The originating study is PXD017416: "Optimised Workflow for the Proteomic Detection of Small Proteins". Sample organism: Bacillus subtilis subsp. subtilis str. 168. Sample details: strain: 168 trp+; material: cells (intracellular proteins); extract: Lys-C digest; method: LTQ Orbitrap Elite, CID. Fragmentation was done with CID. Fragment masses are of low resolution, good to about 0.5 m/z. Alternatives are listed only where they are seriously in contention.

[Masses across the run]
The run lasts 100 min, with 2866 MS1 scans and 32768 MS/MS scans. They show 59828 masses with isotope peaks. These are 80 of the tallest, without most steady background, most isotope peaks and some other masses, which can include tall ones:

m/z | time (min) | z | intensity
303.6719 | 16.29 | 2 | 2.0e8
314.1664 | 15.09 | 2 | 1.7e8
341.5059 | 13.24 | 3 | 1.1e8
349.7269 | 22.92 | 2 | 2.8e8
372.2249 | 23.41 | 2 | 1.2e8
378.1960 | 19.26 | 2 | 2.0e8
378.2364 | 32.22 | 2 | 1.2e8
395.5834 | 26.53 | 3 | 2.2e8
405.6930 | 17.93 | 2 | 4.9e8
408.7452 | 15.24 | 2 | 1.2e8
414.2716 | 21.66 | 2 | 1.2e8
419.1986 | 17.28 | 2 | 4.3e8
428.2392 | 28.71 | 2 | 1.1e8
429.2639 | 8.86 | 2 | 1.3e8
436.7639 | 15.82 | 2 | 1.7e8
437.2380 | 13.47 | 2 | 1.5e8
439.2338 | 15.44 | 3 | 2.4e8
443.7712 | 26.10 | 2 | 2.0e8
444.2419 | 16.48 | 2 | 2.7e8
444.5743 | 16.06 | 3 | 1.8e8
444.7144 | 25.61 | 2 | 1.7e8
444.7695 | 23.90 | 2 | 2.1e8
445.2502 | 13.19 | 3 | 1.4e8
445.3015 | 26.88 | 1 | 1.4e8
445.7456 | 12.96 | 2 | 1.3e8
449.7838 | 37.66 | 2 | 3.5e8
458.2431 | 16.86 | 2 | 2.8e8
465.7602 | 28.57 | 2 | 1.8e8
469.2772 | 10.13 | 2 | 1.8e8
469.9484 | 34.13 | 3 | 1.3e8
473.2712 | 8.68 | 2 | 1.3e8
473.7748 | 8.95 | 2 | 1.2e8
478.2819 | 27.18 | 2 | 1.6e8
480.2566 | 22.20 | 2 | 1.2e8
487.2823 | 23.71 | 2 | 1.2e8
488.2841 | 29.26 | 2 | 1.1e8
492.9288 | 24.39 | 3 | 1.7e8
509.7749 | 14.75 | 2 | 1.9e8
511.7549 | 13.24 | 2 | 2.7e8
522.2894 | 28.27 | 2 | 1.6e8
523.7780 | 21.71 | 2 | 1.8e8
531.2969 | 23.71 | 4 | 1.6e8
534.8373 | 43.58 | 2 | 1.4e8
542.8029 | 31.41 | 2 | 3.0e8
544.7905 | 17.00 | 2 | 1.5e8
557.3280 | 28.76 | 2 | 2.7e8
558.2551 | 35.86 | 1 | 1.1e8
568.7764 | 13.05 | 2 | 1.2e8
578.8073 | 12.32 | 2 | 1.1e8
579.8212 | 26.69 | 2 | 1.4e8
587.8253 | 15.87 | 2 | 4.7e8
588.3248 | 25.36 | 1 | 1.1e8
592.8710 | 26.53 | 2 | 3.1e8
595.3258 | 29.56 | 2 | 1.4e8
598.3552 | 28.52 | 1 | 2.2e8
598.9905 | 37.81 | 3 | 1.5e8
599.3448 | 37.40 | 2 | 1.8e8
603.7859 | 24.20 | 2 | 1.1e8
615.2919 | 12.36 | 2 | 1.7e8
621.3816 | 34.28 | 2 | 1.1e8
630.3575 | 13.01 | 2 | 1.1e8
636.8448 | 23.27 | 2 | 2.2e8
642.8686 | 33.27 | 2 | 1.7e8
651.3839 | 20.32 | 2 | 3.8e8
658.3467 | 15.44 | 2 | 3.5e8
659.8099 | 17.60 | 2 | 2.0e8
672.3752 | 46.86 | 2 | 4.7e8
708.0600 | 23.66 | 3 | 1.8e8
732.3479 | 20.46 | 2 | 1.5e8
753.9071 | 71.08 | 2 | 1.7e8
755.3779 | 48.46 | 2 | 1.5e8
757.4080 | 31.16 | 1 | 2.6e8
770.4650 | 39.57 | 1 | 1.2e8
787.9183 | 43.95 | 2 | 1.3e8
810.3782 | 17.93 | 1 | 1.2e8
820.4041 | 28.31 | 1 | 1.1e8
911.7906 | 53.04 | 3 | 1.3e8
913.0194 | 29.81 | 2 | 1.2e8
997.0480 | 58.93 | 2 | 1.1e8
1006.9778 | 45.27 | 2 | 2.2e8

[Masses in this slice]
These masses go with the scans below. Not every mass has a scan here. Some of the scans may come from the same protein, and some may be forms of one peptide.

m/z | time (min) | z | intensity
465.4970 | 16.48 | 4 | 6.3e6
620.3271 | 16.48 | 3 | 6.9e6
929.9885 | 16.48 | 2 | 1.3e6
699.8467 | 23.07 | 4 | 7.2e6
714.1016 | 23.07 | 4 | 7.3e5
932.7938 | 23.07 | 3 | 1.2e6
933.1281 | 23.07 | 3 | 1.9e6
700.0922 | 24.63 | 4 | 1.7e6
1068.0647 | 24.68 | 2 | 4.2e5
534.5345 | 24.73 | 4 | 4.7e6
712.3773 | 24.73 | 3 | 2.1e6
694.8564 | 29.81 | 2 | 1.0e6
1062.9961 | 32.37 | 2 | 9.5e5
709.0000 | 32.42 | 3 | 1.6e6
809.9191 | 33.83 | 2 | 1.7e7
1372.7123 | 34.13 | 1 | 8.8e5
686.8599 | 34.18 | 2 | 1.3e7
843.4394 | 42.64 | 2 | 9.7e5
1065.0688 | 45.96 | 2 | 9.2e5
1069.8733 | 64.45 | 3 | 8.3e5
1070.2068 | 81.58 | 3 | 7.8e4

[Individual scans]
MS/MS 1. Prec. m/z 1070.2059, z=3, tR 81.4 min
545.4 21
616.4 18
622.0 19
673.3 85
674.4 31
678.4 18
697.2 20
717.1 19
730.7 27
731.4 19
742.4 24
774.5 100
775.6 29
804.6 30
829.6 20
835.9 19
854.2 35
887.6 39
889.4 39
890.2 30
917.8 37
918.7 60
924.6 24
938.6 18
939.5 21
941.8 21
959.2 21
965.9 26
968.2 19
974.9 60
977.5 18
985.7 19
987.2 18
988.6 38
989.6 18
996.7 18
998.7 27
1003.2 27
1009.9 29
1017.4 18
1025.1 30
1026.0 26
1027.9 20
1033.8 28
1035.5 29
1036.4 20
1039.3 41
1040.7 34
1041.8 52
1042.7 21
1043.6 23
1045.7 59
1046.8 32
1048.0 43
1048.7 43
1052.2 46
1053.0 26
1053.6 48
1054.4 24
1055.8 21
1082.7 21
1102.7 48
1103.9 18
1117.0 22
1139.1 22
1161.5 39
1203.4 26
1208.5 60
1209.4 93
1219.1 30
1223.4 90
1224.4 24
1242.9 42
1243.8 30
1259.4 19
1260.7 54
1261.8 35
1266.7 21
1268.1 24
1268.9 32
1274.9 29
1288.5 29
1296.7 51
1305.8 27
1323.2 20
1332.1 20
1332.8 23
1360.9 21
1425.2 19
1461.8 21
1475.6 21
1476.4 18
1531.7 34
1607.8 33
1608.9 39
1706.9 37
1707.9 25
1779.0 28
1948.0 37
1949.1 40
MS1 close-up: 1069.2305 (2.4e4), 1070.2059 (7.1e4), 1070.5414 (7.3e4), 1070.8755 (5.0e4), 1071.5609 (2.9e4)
Ion assignments: [(545.4, "y5"), (616.4, "y6"), (673.3, "y7"), (774.5, "y8"), (887.6, "y9"), (988.6, "y10"), (1045.7, "y11"), (1102.7, "y12"), (1260.7, "y14"), (1203.4, "y25(2+)"), (1607.8, "b14"), (1706.9, "b15"), (889.4, "b16(2+)"), (917.8, "b17(2+)"), (1948.0, "b18"), (974.9, "b18(2+)"), (1003.2, "b19(2+)"), (1053.6, "b20(2+)"), (1268.1, "b25(2+)"), (1296.7, "b26(2+)"), (1332.1, "b27(2+)"), (1531.7, "b31(2+)"), (1259.4, "b25-18(2+)"), (1323.2, "b27-18(2+)"), (1161.5, "b10 or b23(2+)"), (674.4, "y7 iso1"), (775.6, "y8 iso1"), (989.6, "y10 iso1"), (1046.8, "y11 iso1"), (1103.9, "y12 iso1"), (1261.8, "y14 iso1"), (1608.9, "b14 iso1"), (1707.9, "b15 iso1"), (1949.1, "b18 iso1")]
Candidates, best first:
1. EIVEQFGDDQLDAFVAGIGTGGTITGAGEVLK with an M+1 precursor (90%)

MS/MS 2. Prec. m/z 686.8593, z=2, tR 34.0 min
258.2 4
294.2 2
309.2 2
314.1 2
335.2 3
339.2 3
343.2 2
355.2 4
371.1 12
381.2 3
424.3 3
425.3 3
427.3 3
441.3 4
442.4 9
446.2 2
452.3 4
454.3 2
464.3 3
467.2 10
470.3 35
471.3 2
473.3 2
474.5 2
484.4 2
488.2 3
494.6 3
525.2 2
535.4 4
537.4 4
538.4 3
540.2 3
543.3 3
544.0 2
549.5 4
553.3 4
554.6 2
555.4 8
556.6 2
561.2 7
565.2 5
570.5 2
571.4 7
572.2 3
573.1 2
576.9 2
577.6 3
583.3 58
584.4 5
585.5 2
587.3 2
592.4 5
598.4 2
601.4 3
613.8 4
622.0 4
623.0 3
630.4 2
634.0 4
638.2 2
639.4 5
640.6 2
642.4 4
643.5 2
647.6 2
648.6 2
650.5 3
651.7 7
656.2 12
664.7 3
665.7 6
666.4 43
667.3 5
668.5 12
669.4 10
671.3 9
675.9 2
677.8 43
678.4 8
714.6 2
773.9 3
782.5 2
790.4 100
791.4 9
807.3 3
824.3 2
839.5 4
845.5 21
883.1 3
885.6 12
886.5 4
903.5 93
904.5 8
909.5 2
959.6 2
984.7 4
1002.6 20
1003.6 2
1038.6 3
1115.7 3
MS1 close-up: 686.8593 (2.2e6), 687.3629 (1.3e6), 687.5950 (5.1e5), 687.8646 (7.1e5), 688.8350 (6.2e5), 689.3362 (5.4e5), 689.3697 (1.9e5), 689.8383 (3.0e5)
Ion assignments: [(335.2, "y3"), (464.3, "y4"), (535.4, "y5"), (592.4, "y6"), (790.4, "y8"), (903.5, "y9"), (1002.6, "y10"), (258.2, "b3"), (371.1, "b4"), (470.3, "b5"), (583.3, "b6"), (909.5, "b10"), (1038.6, "b11"), (446.2, "y4-18"), (671.3, "y7-18"), (885.6, "y9-18"), (666.4, "b7-18"), (343.2, "a4"), (442.4, "a5"), (555.4, "a6"), (677.8, "prec-18(2+)"), (471.3, "b5 iso1"), (584.4, "b6 iso1"), (667.3, "b7-18 iso1"), (791.4, "y8 iso1"), (904.5, "y9 iso1"), (1003.6, "y10 iso1")]
Candidates, best first:
1. GAELVLTPGAEGMK (99%)

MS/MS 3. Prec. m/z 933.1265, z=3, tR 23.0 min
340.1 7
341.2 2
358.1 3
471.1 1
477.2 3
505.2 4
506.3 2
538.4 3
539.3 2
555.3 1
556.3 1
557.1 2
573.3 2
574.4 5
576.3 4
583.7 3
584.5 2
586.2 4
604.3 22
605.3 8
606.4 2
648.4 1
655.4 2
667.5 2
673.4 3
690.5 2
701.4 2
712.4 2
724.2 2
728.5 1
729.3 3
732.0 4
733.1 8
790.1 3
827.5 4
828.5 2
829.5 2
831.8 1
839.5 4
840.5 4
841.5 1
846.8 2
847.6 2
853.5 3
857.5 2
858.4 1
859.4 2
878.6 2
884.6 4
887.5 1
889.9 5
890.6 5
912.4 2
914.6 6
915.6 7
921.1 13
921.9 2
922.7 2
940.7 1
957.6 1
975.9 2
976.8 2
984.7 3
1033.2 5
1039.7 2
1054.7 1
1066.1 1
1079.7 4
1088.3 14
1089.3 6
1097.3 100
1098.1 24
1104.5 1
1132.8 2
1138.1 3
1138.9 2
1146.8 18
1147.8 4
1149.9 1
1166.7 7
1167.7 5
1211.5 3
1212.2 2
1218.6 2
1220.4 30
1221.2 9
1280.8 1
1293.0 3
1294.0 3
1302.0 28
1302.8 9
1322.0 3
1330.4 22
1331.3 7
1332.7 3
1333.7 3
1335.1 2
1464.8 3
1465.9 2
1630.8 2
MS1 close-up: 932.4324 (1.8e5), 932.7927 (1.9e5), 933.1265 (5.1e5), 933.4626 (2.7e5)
Ion assignments: [(690.5, "y6"), (827.5, "y7"), (1166.7, "y10"), (1464.8, "y13"), (733.1, "y13(2+)"), (790.1, "y14(2+)"), (984.7, "y17(2+)"), (1097.3, "y19(2+)"), (1146.8, "y20(2+)"), (1220.4, "y21(2+)"), (1302.0, "y22(2+)"), (1330.4, "y23(2+)"), (358.1, "b3"), (505.2, "b4"), (604.3, "b5"), (829.5, "b7"), (1332.7, "b11"), (1630.8, "b14"), (340.1, "b3-18"), (1088.3, "y19-18(2+) or y19-17(2+)"), (506.3, "b4 iso1"), (605.3, "b5 iso1"), (828.5, "y7 iso1"), (1167.7, "y10 iso1"), (1465.9, "y13 iso1")]
Candidates, best first:
1. HGYFVPQQFNNPSNPEIHRQTTGK with an M+1 precursor (80%)
2. HGYFVPQQFNN[Deamidated]PSNPEIHRQTTGK (5%)

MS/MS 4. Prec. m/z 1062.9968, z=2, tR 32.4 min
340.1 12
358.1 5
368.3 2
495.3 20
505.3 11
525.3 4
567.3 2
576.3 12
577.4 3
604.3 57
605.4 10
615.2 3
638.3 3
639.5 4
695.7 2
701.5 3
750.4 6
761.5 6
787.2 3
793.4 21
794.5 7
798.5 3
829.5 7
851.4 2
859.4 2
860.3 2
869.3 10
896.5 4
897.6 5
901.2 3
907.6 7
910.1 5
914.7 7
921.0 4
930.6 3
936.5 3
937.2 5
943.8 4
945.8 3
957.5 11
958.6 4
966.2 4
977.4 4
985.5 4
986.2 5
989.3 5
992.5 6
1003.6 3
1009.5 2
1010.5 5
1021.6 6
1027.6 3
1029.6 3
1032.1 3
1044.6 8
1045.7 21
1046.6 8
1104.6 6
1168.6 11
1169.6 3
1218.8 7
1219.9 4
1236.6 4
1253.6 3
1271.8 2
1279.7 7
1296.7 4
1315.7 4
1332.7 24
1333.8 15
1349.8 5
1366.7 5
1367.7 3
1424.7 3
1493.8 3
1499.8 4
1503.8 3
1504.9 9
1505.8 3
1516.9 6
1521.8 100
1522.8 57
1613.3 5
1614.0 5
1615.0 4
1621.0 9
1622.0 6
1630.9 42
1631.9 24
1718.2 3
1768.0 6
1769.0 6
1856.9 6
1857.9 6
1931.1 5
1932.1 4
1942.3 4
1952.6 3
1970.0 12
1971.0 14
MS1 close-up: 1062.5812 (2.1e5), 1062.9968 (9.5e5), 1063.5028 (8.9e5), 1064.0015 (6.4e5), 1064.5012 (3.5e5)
Ion assignments: [(495.3, "y4"), (793.4, "y7"), (907.6, "y8"), (1021.6, "y9"), (1168.6, "y10"), (1296.7, "y11"), (1424.7, "y12"), (1521.8, "y13"), (761.5, "y13(2+)"), (1621.0, "y14"), (358.1, "b3"), (505.3, "b4"), (604.3, "b5"), (701.5, "b6"), (829.5, "b7"), (957.5, "b8"), (1104.6, "b9"), (1332.7, "b11"), (1516.9, "b13"), (1630.9, "b14"), (1856.9, "b16"), (1970.0, "b17"), (1003.6, "y9-18"), (1279.7, "y11-17"), (1503.8, "y13-18"), (340.1, "b3-18"), (1315.7, "b11-17"), (1499.8, "b13-17"), (605.4, "b5 iso1"), (794.5, "y7 iso1"), (958.6, "b8 iso1"), (1169.6, "y10 iso1"), (1333.8, "b11 iso1"), (1522.8, "y13 iso1"), (1622.0, "y14 iso1"), (1631.9, "b14 iso1"), (1857.9, "b16 iso1"), (1971.0, "b17 iso1")]
Candidates, best first:
1. HGYFVPQQFNNPSNPEIH (99%)

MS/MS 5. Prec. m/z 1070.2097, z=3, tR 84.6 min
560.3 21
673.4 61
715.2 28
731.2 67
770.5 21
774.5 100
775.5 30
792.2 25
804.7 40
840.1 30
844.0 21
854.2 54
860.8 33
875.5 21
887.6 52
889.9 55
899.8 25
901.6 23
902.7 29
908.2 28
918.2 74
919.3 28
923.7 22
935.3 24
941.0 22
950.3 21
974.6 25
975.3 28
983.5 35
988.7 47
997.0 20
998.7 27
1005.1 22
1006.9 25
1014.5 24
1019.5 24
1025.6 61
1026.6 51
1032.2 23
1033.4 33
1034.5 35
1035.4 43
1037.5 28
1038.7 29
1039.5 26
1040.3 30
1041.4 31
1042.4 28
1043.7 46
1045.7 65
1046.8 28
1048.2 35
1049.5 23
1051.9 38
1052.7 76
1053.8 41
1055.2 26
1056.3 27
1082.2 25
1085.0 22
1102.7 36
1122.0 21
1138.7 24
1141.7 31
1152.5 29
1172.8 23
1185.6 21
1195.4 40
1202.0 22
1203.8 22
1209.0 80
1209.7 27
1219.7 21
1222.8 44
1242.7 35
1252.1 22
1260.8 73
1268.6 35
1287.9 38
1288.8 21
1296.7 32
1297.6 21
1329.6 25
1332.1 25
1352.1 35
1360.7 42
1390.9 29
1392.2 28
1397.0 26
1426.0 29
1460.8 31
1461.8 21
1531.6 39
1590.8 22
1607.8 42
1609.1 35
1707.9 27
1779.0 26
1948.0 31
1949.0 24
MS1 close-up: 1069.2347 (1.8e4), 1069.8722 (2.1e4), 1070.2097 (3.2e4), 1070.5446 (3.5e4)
Ion assignments: [(673.4, "y7"), (774.5, "y8"), (887.6, "y9"), (988.7, "y10"), (1045.7, "y11"), (1102.7, "y12"), (1203.8, "y13"), (1260.8, "y14"), (1033.4, "b9"), (1460.8, "b13"), (1607.8, "b14"), (889.9, "b16(2+)"), (918.2, "b17(2+)"), (1948.0, "b18"), (974.6, "b18(2+)"), (1082.2, "b21(2+)"), (1268.6, "b25(2+)"), (1296.7, "b26(2+)"), (1332.1, "b27(2+)"), (1360.7, "b28(2+)"), (1531.6, "b31(2+)"), (792.2, "y18-18(2+)"), (1590.8, "b14-17"), (775.5, "y8 iso1"), (1046.8, "y11 iso1"), (1461.8, "b13 iso1"), (1949.0, "b18 iso1")]
Candidates, best first:
1. EIVEQFGDDQLDAFVAGIGTGGTITGAGEVLK with an M+1 precursor (80%)
2. EIVEQ[Deamidated]FGDDQLDAFVAGIGTGGTITGAGEVLK (5%)
Either deamidation, or the instrument picked a heavier isotope.

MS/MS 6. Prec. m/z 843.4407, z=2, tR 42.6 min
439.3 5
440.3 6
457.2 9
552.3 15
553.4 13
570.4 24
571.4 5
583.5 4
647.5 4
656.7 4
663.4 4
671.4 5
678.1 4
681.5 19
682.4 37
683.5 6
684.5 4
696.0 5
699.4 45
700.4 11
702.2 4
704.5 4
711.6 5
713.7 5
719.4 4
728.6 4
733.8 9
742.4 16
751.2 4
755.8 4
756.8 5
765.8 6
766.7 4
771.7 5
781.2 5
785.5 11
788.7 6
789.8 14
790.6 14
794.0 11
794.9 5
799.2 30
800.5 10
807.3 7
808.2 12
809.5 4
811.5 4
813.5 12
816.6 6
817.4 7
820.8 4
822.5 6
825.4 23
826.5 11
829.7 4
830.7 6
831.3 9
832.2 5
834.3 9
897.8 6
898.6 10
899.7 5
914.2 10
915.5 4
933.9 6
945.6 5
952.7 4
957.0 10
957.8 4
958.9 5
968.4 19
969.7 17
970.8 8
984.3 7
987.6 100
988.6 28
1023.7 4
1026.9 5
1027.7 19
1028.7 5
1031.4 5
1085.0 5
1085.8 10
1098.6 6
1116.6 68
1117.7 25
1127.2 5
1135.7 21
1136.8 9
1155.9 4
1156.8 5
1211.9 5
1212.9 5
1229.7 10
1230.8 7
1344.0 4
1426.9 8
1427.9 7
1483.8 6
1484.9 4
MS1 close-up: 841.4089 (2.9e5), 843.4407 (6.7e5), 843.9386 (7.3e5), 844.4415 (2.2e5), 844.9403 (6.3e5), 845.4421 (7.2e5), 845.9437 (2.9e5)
Ion assignments: [(987.6, "y11"), (1116.6, "y12"), (1229.7, "y13"), (457.2, "b5"), (570.4, "b6"), (699.4, "b7"), (1483.8, "b16"), (1098.6, "y12-18"), (439.3, "b5-18"), (440.3, "b5-17"), (552.3, "b6-18"), (681.5, "b7-18"), (682.4, "b7-17"), (671.4, "a7"), (1426.9, "b15 or y15-17"), (571.4, "b6 iso1"), (683.5, "b7-17 iso1"), (700.4, "b7 iso1"), (988.6, "y11 iso1"), (1117.7, "y12 iso1"), (1230.8, "y13 iso1"), (1484.9, "b16 iso1")]
Candidates, best first:
1. AGNTIIEPTSGNTGIGLA (90%)

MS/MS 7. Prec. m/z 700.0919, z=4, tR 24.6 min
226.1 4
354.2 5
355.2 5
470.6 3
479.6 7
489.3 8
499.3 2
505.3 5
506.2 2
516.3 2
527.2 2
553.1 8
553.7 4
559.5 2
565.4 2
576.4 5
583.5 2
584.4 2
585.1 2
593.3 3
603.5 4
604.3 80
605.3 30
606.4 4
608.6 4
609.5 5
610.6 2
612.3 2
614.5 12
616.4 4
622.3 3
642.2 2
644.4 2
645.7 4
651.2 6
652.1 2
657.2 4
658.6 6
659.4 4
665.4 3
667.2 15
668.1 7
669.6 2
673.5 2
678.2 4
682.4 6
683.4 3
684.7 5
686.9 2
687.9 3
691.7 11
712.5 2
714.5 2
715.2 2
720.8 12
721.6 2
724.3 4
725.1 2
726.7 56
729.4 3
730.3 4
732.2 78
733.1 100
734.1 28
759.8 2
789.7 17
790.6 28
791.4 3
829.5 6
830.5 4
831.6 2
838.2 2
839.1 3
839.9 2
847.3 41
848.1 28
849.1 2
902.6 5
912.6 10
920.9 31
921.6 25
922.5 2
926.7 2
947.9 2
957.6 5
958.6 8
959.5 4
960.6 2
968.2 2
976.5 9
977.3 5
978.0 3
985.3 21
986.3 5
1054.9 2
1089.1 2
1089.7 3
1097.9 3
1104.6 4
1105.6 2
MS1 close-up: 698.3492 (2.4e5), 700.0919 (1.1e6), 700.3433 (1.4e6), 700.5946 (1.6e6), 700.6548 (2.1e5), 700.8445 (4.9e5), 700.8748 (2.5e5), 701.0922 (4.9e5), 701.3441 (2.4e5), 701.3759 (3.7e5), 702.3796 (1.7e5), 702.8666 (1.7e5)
Ion assignments: [(733.1, "y13(2+)"), (489.3, "y13(3+)"), (790.6, "y14(2+)"), (847.3, "y15(2+)"), (920.9, "y16(2+)"), (614.5, "y16(3+)"), (985.3, "y17(2+)"), (732.2, "y19(3+)"), (505.3, "b4"), (604.3, "b5"), (829.5, "b7"), (1104.6, "b9"), (667.2, "b11(2+)"), (506.2, "b4 iso1"), (605.3, "b5 iso1"), (830.5, "b7 iso1"), (1105.6, "b9 iso1")]
Candidates, best first:
1. HGYFVPQQFNN[Deamidated]PSNPEIHRQTTGK (25%)
2. HGYFVPQQFN[Deamidated]NPSNPEIHRQTTGK (20%)
3. HGYFVPQQFNNPSN[Deamidated]PEIHRQTTGK (15%)
4. HGYFVPQQFNNPSNPEIHRQ[Deamidated]TTGK (10%)
The fragments leave the site open.

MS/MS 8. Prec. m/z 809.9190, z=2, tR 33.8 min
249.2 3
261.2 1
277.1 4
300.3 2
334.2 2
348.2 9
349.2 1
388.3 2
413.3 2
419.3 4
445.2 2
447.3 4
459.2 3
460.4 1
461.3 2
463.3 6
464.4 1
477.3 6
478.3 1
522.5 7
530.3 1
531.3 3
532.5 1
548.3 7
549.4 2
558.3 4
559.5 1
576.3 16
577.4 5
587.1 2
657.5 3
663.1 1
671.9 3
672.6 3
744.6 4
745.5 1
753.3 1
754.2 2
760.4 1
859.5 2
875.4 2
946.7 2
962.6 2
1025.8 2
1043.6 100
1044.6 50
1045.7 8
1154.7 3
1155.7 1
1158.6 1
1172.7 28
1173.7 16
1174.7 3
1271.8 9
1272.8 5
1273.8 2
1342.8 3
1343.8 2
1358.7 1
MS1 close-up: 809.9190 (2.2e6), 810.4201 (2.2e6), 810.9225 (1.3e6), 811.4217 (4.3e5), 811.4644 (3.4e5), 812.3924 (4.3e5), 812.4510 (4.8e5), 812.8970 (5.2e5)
Ion assignments: [(261.2, "y3"), (461.3, "y5"), (657.5, "y7"), (744.6, "y8"), (1043.6, "y11"), (522.5, "y11(2+)"), (1172.7, "y12"), (1342.8, "y14"), (671.9, "y14(2+)"), (277.1, "b2"), (447.3, "b4"), (576.3, "b5"), (1358.7, "b13"), (1154.7, "y12-18"), (558.3, "b5-18"), (249.2, "a2"), (419.3, "a4"), (548.3, "a5"), (348.2, "y4 or b3"), (1271.8, "y13 or b12"), (559.5, "b5-18 iso1"), (577.4, "b5 iso1"), (745.5, "y8 iso1"), (1044.6, "y11 iso1"), (1173.7, "y12 iso1"), (1343.8, "y14 iso1")]
Candidates, best first:
1. IYAVEPSDSPVLSGGK (99%)

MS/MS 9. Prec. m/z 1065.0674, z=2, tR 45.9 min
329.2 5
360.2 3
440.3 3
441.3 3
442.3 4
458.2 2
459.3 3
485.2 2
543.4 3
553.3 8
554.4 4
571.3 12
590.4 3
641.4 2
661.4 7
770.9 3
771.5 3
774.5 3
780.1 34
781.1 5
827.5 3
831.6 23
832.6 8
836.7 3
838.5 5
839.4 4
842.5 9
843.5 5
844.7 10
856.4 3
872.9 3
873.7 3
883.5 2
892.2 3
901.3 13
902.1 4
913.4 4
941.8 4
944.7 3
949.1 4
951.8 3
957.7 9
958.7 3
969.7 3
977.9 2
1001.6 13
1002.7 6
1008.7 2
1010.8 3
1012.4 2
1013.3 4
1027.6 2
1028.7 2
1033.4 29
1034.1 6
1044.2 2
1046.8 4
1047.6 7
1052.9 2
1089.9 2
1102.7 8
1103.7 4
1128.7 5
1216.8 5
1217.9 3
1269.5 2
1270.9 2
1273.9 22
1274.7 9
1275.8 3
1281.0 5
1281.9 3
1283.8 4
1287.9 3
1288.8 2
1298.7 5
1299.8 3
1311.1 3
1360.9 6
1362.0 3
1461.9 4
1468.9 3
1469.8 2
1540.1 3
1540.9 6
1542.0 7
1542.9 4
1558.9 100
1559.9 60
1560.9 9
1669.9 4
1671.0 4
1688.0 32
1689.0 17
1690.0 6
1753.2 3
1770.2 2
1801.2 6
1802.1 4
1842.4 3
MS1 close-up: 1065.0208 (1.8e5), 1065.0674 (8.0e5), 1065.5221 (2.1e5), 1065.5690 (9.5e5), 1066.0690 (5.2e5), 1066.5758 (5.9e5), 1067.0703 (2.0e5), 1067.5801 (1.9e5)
Ion assignments: [(360.2, "y4"), (459.3, "y5"), (590.4, "y6"), (661.4, "y7"), (774.5, "y8"), (831.6, "y9"), (944.7, "y10"), (1001.6, "y11"), (1102.7, "y12"), (1216.8, "y13"), (1273.9, "y14"), (1360.9, "y15"), (1461.9, "y16"), (1558.9, "y17"), (780.1, "y17(2+)"), (1688.0, "y18"), (844.7, "y18(2+)"), (901.3, "y19(2+)"), (957.7, "y20(2+)"), (329.2, "b3"), (571.3, "b5"), (1027.6, "b10"), (1128.7, "b11"), (1298.7, "b13"), (1468.9, "b15"), (441.3, "y5-18"), (1540.9, "y17-18"), (1669.9, "y18-18"), (553.3, "b5-18"), (838.5, "b8-18"), (543.4, "a5"), (832.6, "y9 iso1"), (1002.7, "y11 iso1"), (1103.7, "y12 iso1"), (1217.9, "y13 iso1"), (1274.7, "y14 iso1"), (1299.8, "b13 iso1"), (1362.0, "y15 iso1"), (1469.8, "b15 iso1"), (1559.9, "y17 iso1"), (1689.0, "y18 iso1")]
Candidates, best first:
1. NTIIEPTSGNTGIGLAMVAAAK (99%)

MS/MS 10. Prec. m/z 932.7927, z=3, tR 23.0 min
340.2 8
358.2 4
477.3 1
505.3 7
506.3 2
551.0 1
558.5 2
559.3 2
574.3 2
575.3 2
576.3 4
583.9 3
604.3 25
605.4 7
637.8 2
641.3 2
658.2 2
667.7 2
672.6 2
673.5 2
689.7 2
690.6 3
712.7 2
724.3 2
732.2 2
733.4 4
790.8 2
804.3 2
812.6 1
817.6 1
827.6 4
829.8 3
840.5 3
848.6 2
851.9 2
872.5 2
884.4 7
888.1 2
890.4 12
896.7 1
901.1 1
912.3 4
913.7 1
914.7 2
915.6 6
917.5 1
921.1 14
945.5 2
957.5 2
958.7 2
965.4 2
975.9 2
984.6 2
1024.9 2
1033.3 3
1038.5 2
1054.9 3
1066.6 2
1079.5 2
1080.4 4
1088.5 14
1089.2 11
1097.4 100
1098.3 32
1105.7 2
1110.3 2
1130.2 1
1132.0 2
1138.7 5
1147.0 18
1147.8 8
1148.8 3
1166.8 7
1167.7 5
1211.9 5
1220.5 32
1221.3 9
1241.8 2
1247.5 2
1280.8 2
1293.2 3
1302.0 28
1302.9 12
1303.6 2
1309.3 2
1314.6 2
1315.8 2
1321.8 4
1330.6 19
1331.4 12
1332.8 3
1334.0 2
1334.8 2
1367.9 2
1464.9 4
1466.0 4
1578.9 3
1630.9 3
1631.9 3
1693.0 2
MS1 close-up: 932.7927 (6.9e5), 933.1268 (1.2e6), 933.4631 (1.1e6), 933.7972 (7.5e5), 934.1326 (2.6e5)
Against scan 4, this peptide measures about 671.38 Da heavier. Recurring here: that scan's b3, b4, b5, b8, b11 and b14. Moved by the same mass, divided by the ion's charge: scan 4's y4 to 1166.8 (y10 here), y7 to 1464.9 (y13 here), y8 to 1578.9 (y14 here), y9 to 1693.0 (y15 here), y13(2+) to 1097.4 (y19(2+) here).
Ion assignments: [(690.6, "y6"), (827.6, "y7"), (1166.8, "y10"), (583.9, "y10(2+)"), (1280.8, "y11"), (1367.9, "y12"), (1464.9, "y13"), (1578.9, "y14"), (1693.0, "y15"), (1097.4, "y19(2+)"), (1147.0, "y20(2+)"), (1220.5, "y21(2+)"), (1302.0, "y22(2+)"), (1330.6, "y23(2+)"), (358.2, "b3"), (505.3, "b4"), (604.3, "b5"), (957.5, "b8"), (1332.8, "b11"), (1630.9, "b14"), (340.2, "b3-18"), (1314.6, "b11-18"), (1088.5, "y19-18(2+) or y19-17(2+)"), (506.3, "b4 iso1"), (605.4, "b5 iso1"), (958.7, "b8 iso1"), (1167.7, "y10 iso1"), (1466.0, "y13 iso1"), (1631.9, "b14 iso1")]
Candidates, best first:
1. HGYFVPQQFNNPSNPEIHRQTTGK (99%)

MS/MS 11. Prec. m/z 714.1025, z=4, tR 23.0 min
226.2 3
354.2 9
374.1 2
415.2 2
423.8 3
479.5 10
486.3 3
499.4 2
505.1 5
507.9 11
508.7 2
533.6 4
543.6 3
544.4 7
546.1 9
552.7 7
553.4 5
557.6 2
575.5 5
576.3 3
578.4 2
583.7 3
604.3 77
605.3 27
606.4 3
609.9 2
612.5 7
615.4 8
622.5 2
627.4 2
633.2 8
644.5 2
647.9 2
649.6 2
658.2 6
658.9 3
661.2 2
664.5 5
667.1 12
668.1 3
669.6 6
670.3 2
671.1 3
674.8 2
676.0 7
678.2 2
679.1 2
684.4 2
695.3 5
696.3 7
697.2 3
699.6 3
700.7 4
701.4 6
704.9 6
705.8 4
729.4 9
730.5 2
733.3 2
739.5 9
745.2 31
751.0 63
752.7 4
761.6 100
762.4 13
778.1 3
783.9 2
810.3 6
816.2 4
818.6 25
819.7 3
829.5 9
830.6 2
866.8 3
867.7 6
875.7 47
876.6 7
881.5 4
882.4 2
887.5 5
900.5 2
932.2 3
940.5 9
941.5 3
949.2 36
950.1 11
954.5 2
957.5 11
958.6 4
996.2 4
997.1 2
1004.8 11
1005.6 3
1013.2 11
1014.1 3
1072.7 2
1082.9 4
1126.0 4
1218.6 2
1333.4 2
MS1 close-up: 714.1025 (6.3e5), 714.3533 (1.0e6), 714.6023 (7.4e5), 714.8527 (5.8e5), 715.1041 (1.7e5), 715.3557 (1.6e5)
Ion assignments: nothing assigned
Candidates, best first: not identified

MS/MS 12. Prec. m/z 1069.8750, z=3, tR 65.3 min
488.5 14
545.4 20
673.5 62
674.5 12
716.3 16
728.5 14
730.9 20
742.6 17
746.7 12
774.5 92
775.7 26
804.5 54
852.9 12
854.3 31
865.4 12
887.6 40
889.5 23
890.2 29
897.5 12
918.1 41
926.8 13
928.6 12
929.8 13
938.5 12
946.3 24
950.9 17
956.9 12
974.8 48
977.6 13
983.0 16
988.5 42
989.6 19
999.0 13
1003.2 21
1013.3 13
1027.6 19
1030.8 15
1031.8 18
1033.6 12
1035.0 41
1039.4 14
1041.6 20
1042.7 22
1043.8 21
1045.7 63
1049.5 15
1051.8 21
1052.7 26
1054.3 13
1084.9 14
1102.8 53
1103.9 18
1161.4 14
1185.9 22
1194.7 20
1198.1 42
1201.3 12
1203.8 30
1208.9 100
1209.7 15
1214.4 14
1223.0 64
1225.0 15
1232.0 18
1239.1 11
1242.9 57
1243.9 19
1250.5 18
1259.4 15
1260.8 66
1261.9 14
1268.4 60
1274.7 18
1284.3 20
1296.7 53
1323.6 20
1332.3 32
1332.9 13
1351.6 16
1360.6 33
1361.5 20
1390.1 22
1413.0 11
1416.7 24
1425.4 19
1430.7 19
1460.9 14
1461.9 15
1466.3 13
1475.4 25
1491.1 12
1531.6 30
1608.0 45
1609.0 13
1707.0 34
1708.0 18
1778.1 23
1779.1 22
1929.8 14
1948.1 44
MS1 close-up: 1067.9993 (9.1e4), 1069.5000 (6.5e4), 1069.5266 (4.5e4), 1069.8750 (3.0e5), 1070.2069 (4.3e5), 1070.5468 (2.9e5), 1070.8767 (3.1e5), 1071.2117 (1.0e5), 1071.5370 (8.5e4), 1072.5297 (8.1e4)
Ion assignments: [(488.5, "y4"), (545.4, "y5"), (673.5, "y7"), (774.5, "y8"), (887.6, "y9"), (988.5, "y10"), (1045.7, "y11"), (1102.8, "y12"), (1203.8, "y13"), (1260.8, "y14"), (1430.7, "y16"), (716.3, "y16(2+)"), (1232.0, "y26(2+)"), (1033.6, "b9"), (1274.7, "b11"), (1608.0, "b14"), (1707.0, "b15"), (889.5, "b16(2+)"), (918.1, "b17(2+)"), (1948.1, "b18"), (974.8, "b18(2+)"), (1003.2, "b19(2+)"), (1268.4, "b25(2+)"), (1296.7, "b26(2+)"), (1332.3, "b27(2+)"), (1531.6, "b31(2+)"), (1027.6, "y11-18"), (728.5, "b6-18"), (1208.9, "b24-18(2+)"), (1259.4, "b25-18(2+)"), (1360.6, "b28(2+) or y28-18(2+)"), (674.5, "y7 iso1"), (775.7, "y8 iso1"), (989.6, "y10 iso1"), (1103.9, "y12 iso1"), (1261.9, "y14 iso1"), (1609.0, "b14 iso1"), (1708.0, "b15 iso1")]
Candidates, best first:
1. EIVEQFGDDQLDAFVAGIGTGGTITGAGEVLK (99%)

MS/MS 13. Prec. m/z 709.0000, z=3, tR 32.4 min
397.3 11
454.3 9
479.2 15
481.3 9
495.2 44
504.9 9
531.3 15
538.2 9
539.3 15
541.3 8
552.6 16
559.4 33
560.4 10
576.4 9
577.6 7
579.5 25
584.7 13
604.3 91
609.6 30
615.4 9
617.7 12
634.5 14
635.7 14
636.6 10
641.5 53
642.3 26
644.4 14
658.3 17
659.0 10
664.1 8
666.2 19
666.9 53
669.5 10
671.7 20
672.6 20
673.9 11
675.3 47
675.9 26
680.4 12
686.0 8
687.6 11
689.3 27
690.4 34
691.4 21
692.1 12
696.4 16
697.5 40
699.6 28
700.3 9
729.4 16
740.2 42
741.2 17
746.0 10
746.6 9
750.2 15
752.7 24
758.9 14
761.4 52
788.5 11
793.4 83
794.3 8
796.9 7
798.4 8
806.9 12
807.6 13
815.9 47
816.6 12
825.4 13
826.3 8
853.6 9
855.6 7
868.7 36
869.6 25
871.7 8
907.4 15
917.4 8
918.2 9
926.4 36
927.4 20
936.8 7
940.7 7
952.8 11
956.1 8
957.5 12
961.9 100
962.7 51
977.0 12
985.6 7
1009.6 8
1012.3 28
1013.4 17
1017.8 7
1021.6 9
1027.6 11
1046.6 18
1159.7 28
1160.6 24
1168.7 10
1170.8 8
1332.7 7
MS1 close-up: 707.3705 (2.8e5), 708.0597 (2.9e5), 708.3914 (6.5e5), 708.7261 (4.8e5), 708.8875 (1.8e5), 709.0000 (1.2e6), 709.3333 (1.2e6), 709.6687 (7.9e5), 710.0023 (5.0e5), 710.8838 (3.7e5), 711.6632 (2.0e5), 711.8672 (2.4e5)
Same neutral mass as scan 4, in a different charge state and at about the same time. The peaks in common include scan 4's b8, b11, y4, y7, y8, y9, y10 and y13(2+).
Ion assignments: [(495.2, "y4"), (696.4, "y6"), (793.4, "y7"), (907.4, "y8"), (1021.6, "y9"), (1168.7, "y10"), (584.7, "y10(2+)"), (761.4, "y13(2+)"), (604.3, "b5"), (957.5, "b8"), (479.2, "b8(2+)"), (1332.7, "b11"), (666.9, "b11(2+)"), (758.9, "b13(2+)"), (815.9, "b14(2+)"), (855.6, "b15-18(2+)"), (794.3, "y7 iso1")]
Candidates, best first:
1. HGYFVPQQFNNPSNPEIH (99%)

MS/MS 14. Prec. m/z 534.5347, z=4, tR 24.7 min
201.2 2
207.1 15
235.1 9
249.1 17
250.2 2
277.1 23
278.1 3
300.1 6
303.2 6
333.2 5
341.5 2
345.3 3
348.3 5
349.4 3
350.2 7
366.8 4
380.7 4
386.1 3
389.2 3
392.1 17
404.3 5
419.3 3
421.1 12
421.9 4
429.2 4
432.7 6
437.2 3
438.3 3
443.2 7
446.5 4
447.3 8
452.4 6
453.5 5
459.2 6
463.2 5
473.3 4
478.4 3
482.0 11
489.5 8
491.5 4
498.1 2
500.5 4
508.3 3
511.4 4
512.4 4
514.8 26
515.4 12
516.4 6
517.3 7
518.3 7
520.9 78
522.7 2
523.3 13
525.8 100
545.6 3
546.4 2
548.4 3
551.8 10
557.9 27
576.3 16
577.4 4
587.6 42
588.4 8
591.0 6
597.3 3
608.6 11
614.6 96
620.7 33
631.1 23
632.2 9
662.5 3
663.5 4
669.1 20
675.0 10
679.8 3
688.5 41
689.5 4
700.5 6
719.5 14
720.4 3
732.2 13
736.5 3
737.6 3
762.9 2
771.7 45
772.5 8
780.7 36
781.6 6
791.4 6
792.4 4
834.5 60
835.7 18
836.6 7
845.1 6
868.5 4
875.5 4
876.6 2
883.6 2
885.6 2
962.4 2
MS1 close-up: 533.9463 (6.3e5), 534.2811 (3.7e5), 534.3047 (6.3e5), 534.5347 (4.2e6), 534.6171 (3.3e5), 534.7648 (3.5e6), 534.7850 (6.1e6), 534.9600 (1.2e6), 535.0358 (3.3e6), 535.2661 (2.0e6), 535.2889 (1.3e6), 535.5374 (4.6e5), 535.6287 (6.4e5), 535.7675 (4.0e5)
Against scan 8, this peptide measures about 516.29 Da heavier. The peaks in common include that scan's b2, b4 and b5. Shifted by that mass, divided by the ion's charge: scan 8's y11(2+) to 780.7 (y16(2+) here).
Ion assignments: [(438.3, "y4"), (587.6, "y12(2+)"), (392.1, "y12(3+)"), (631.1, "y13(2+)"), (688.5, "y14(2+)"), (732.2, "y15(2+)"), (780.7, "y16(2+)"), (520.9, "y16(3+)"), (620.7, "y19(3+)"), (675.0, "y20(3+)"), (277.1, "b2"), (348.3, "b3"), (447.3, "b4"), (576.3, "b5"), (875.5, "b8"), (962.4, "b9"), (482.0, "b9(2+)"), (249.1, "a2"), (421.1, "y13(3+) or y4-17"), (577.4, "b5 iso1"), (876.6, "b8 iso1")]
Candidates, best first:
1. IYAVEPSDSPVLSGGKPGPHK (99%)

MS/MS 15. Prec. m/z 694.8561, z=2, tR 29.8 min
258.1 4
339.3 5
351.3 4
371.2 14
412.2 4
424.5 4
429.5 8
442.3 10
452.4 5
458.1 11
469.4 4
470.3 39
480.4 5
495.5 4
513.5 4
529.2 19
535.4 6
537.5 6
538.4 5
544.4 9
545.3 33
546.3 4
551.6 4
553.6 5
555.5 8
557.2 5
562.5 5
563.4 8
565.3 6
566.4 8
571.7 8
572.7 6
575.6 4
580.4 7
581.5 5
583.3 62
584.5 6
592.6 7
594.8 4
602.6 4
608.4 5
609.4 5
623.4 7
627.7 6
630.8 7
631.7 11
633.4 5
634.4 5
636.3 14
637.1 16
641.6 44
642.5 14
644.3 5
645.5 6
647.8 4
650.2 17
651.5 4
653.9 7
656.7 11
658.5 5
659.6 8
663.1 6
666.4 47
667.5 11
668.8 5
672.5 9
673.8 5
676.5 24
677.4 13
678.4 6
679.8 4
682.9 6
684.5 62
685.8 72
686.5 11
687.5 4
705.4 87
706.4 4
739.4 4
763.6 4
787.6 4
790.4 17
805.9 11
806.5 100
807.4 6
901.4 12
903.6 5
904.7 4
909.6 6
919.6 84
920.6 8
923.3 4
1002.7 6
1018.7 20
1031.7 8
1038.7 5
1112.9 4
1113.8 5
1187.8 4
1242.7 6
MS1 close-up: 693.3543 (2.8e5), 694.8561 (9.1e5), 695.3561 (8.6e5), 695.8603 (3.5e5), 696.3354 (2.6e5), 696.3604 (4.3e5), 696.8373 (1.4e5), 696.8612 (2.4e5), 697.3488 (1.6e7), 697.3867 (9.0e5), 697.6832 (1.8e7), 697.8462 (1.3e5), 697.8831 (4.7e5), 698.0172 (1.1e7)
Against scan 2, this peptide measures about 15.99 Da heavier. Recurring here: that scan's b3, b4, b5, b6, b10 and b11. Shifted by that mass: scan 2's y3 to 351.3, y4 to 480.4, y6 to 608.4, y8 to 806.5, y9 to 919.6.
Ion assignments: [(351.3, "y3"), (480.4, "y4"), (608.4, "y6"), (705.4, "y7"), (806.5, "y8"), (919.6, "y9"), (1018.7, "y10"), (258.1, "b3"), (371.2, "b4"), (470.3, "b5"), (583.3, "b6"), (684.5, "b7"), (909.6, "b10"), (1038.7, "b11"), (1113.8, "y11-18"), (452.4, "b5-18"), (565.3, "b6-18"), (763.6, "b8-18"), (442.3, "a5"), (555.5, "a6"), (566.4, "y11(2+) or b6-17"), (666.4, "y13(2+) or b7-18"), (685.8, "prec-18(2+)"), (584.5, "b6 iso1"), (706.4, "y7 iso1"), (807.4, "y8 iso1"), (920.6, "y9 iso1")]
Candidates, best first:
1. GAELVLTPGAEGM[Oxidation]K (99%)

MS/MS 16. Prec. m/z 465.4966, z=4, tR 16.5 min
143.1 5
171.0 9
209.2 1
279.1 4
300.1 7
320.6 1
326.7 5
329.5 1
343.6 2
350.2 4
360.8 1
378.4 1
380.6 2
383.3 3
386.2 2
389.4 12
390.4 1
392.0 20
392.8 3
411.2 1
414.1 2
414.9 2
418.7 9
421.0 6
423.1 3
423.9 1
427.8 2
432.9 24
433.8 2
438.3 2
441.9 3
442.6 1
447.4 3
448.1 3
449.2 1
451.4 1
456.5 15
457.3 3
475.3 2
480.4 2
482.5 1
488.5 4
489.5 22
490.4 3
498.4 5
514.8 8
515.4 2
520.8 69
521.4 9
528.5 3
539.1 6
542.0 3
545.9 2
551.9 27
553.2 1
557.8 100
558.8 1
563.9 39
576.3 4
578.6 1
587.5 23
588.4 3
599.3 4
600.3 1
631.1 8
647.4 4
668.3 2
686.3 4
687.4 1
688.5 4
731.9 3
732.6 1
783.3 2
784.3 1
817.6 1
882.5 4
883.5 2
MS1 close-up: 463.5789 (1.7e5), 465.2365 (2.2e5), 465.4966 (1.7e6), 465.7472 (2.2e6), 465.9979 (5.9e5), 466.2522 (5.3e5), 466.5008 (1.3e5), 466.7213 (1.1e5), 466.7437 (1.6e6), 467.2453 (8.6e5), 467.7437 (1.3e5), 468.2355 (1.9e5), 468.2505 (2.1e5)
Relative to scan 14, the neutral mass is about 276.15 Da lighter. The peaks in common include scan 14's y12(2+), y13(2+), y14(2+), y15(2+) and y16(3+). Moved by the same mass: scan 14's b4 to 171.0 (b2 here), b5 to 300.1 (b3 here), b8 to 599.3 (b6 here), b9 to 686.3 (b7 here).
Ion assignments: [(389.4, "y8(2+)"), (539.1, "y11(2+)"), (587.5, "y12(2+)"), (631.1, "y13(2+)"), (688.5, "y14(2+)"), (731.9, "y15(2+)"), (520.8, "y16(3+)"), (563.9, "y17(3+)"), (171.0, "b2"), (300.1, "b3"), (599.3, "b6"), (686.3, "b7"), (882.5, "b9"), (441.9, "b9(2+)"), (498.4, "b10(2+)"), (542.0, "b11(2+)"), (514.8, "y16-18(3+)"), (557.8, "y17-18(3+)"), (392.0, "y12(3+) or b8(2+)"), (432.9, "y9(2+) or b9-18(2+)"), (489.5, "y10(2+) or b10-18(2+)"), (600.3, "b6 iso1"), (687.4, "b7 iso1"), (883.5, "b9 iso1")]
Candidates, best first:
1. AVEPSDSPVLSGGKPGPHK (99%)

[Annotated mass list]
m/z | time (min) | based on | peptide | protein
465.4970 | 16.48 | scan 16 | AVEPSDSPVLSGGKPGPHK | cysK
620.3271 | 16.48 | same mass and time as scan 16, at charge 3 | AVEPSDSPVLSGGKPGPHK | cysK
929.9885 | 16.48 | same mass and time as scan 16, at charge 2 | AVEPSDSPVLSGGKPGPHK | cysK
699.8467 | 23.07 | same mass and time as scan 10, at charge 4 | HGYFVPQQFNNPSNPEIHRQTTGK | cysK
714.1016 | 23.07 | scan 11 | not assigned | -
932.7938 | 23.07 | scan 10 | HGYFVPQQFNNPSNPEIHRQTTGK | cysK
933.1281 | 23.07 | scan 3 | HGYFVPQQFNNPSNPEIHRQTTGK with an M+1 precursor (modification uncertain) | cysK
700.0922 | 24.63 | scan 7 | HGYFVPQQFNN[Deamidated]PSNPEIHRQTTGK (only a guess) | cysK, if the peptide is right
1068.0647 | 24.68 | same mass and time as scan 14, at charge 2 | IYAVEPSDSPVLSGGKPGPHK | cysK
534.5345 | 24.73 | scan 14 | IYAVEPSDSPVLSGGKPGPHK | cysK
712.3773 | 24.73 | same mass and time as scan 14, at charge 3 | IYAVEPSDSPVLSGGKPGPHK | cysK
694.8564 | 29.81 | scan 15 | GAELVLTPGAEGM[Oxidation]K | cysK
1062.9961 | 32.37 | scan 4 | HGYFVPQQFNNPSNPEIH | cysK
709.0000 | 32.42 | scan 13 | HGYFVPQQFNNPSNPEIH | cysK
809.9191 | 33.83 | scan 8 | IYAVEPSDSPVLSGGK | cysK
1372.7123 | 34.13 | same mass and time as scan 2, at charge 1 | GAELVLTPGAEGMK | cysK
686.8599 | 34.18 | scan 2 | GAELVLTPGAEGMK | cysK
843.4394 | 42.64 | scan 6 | AGNTIIEPTSGNTGIGLA | cysK
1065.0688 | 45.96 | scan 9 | NTIIEPTSGNTGIGLAMVAAAK | cysK
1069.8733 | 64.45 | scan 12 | EIVEQFGDDQLDAFVAGIGTGGTITGAGEVLK | cysK
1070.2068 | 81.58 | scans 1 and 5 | EIVEQFGDDQLDAFVAGIGTGGTITGAGEVLK with an M+1 precursor | cysK

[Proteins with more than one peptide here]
- Scans 1, 2, 3, 4, 5, 6, 8, 9, 10, 12, 13, 14, 15 and 16: 9 peptides of Cysteine synthase (cysK, P37887). These scans cover residues 64-87, 111-124, 137-192 and 200-220 of its 308 residues. Scan 7 may belong here too.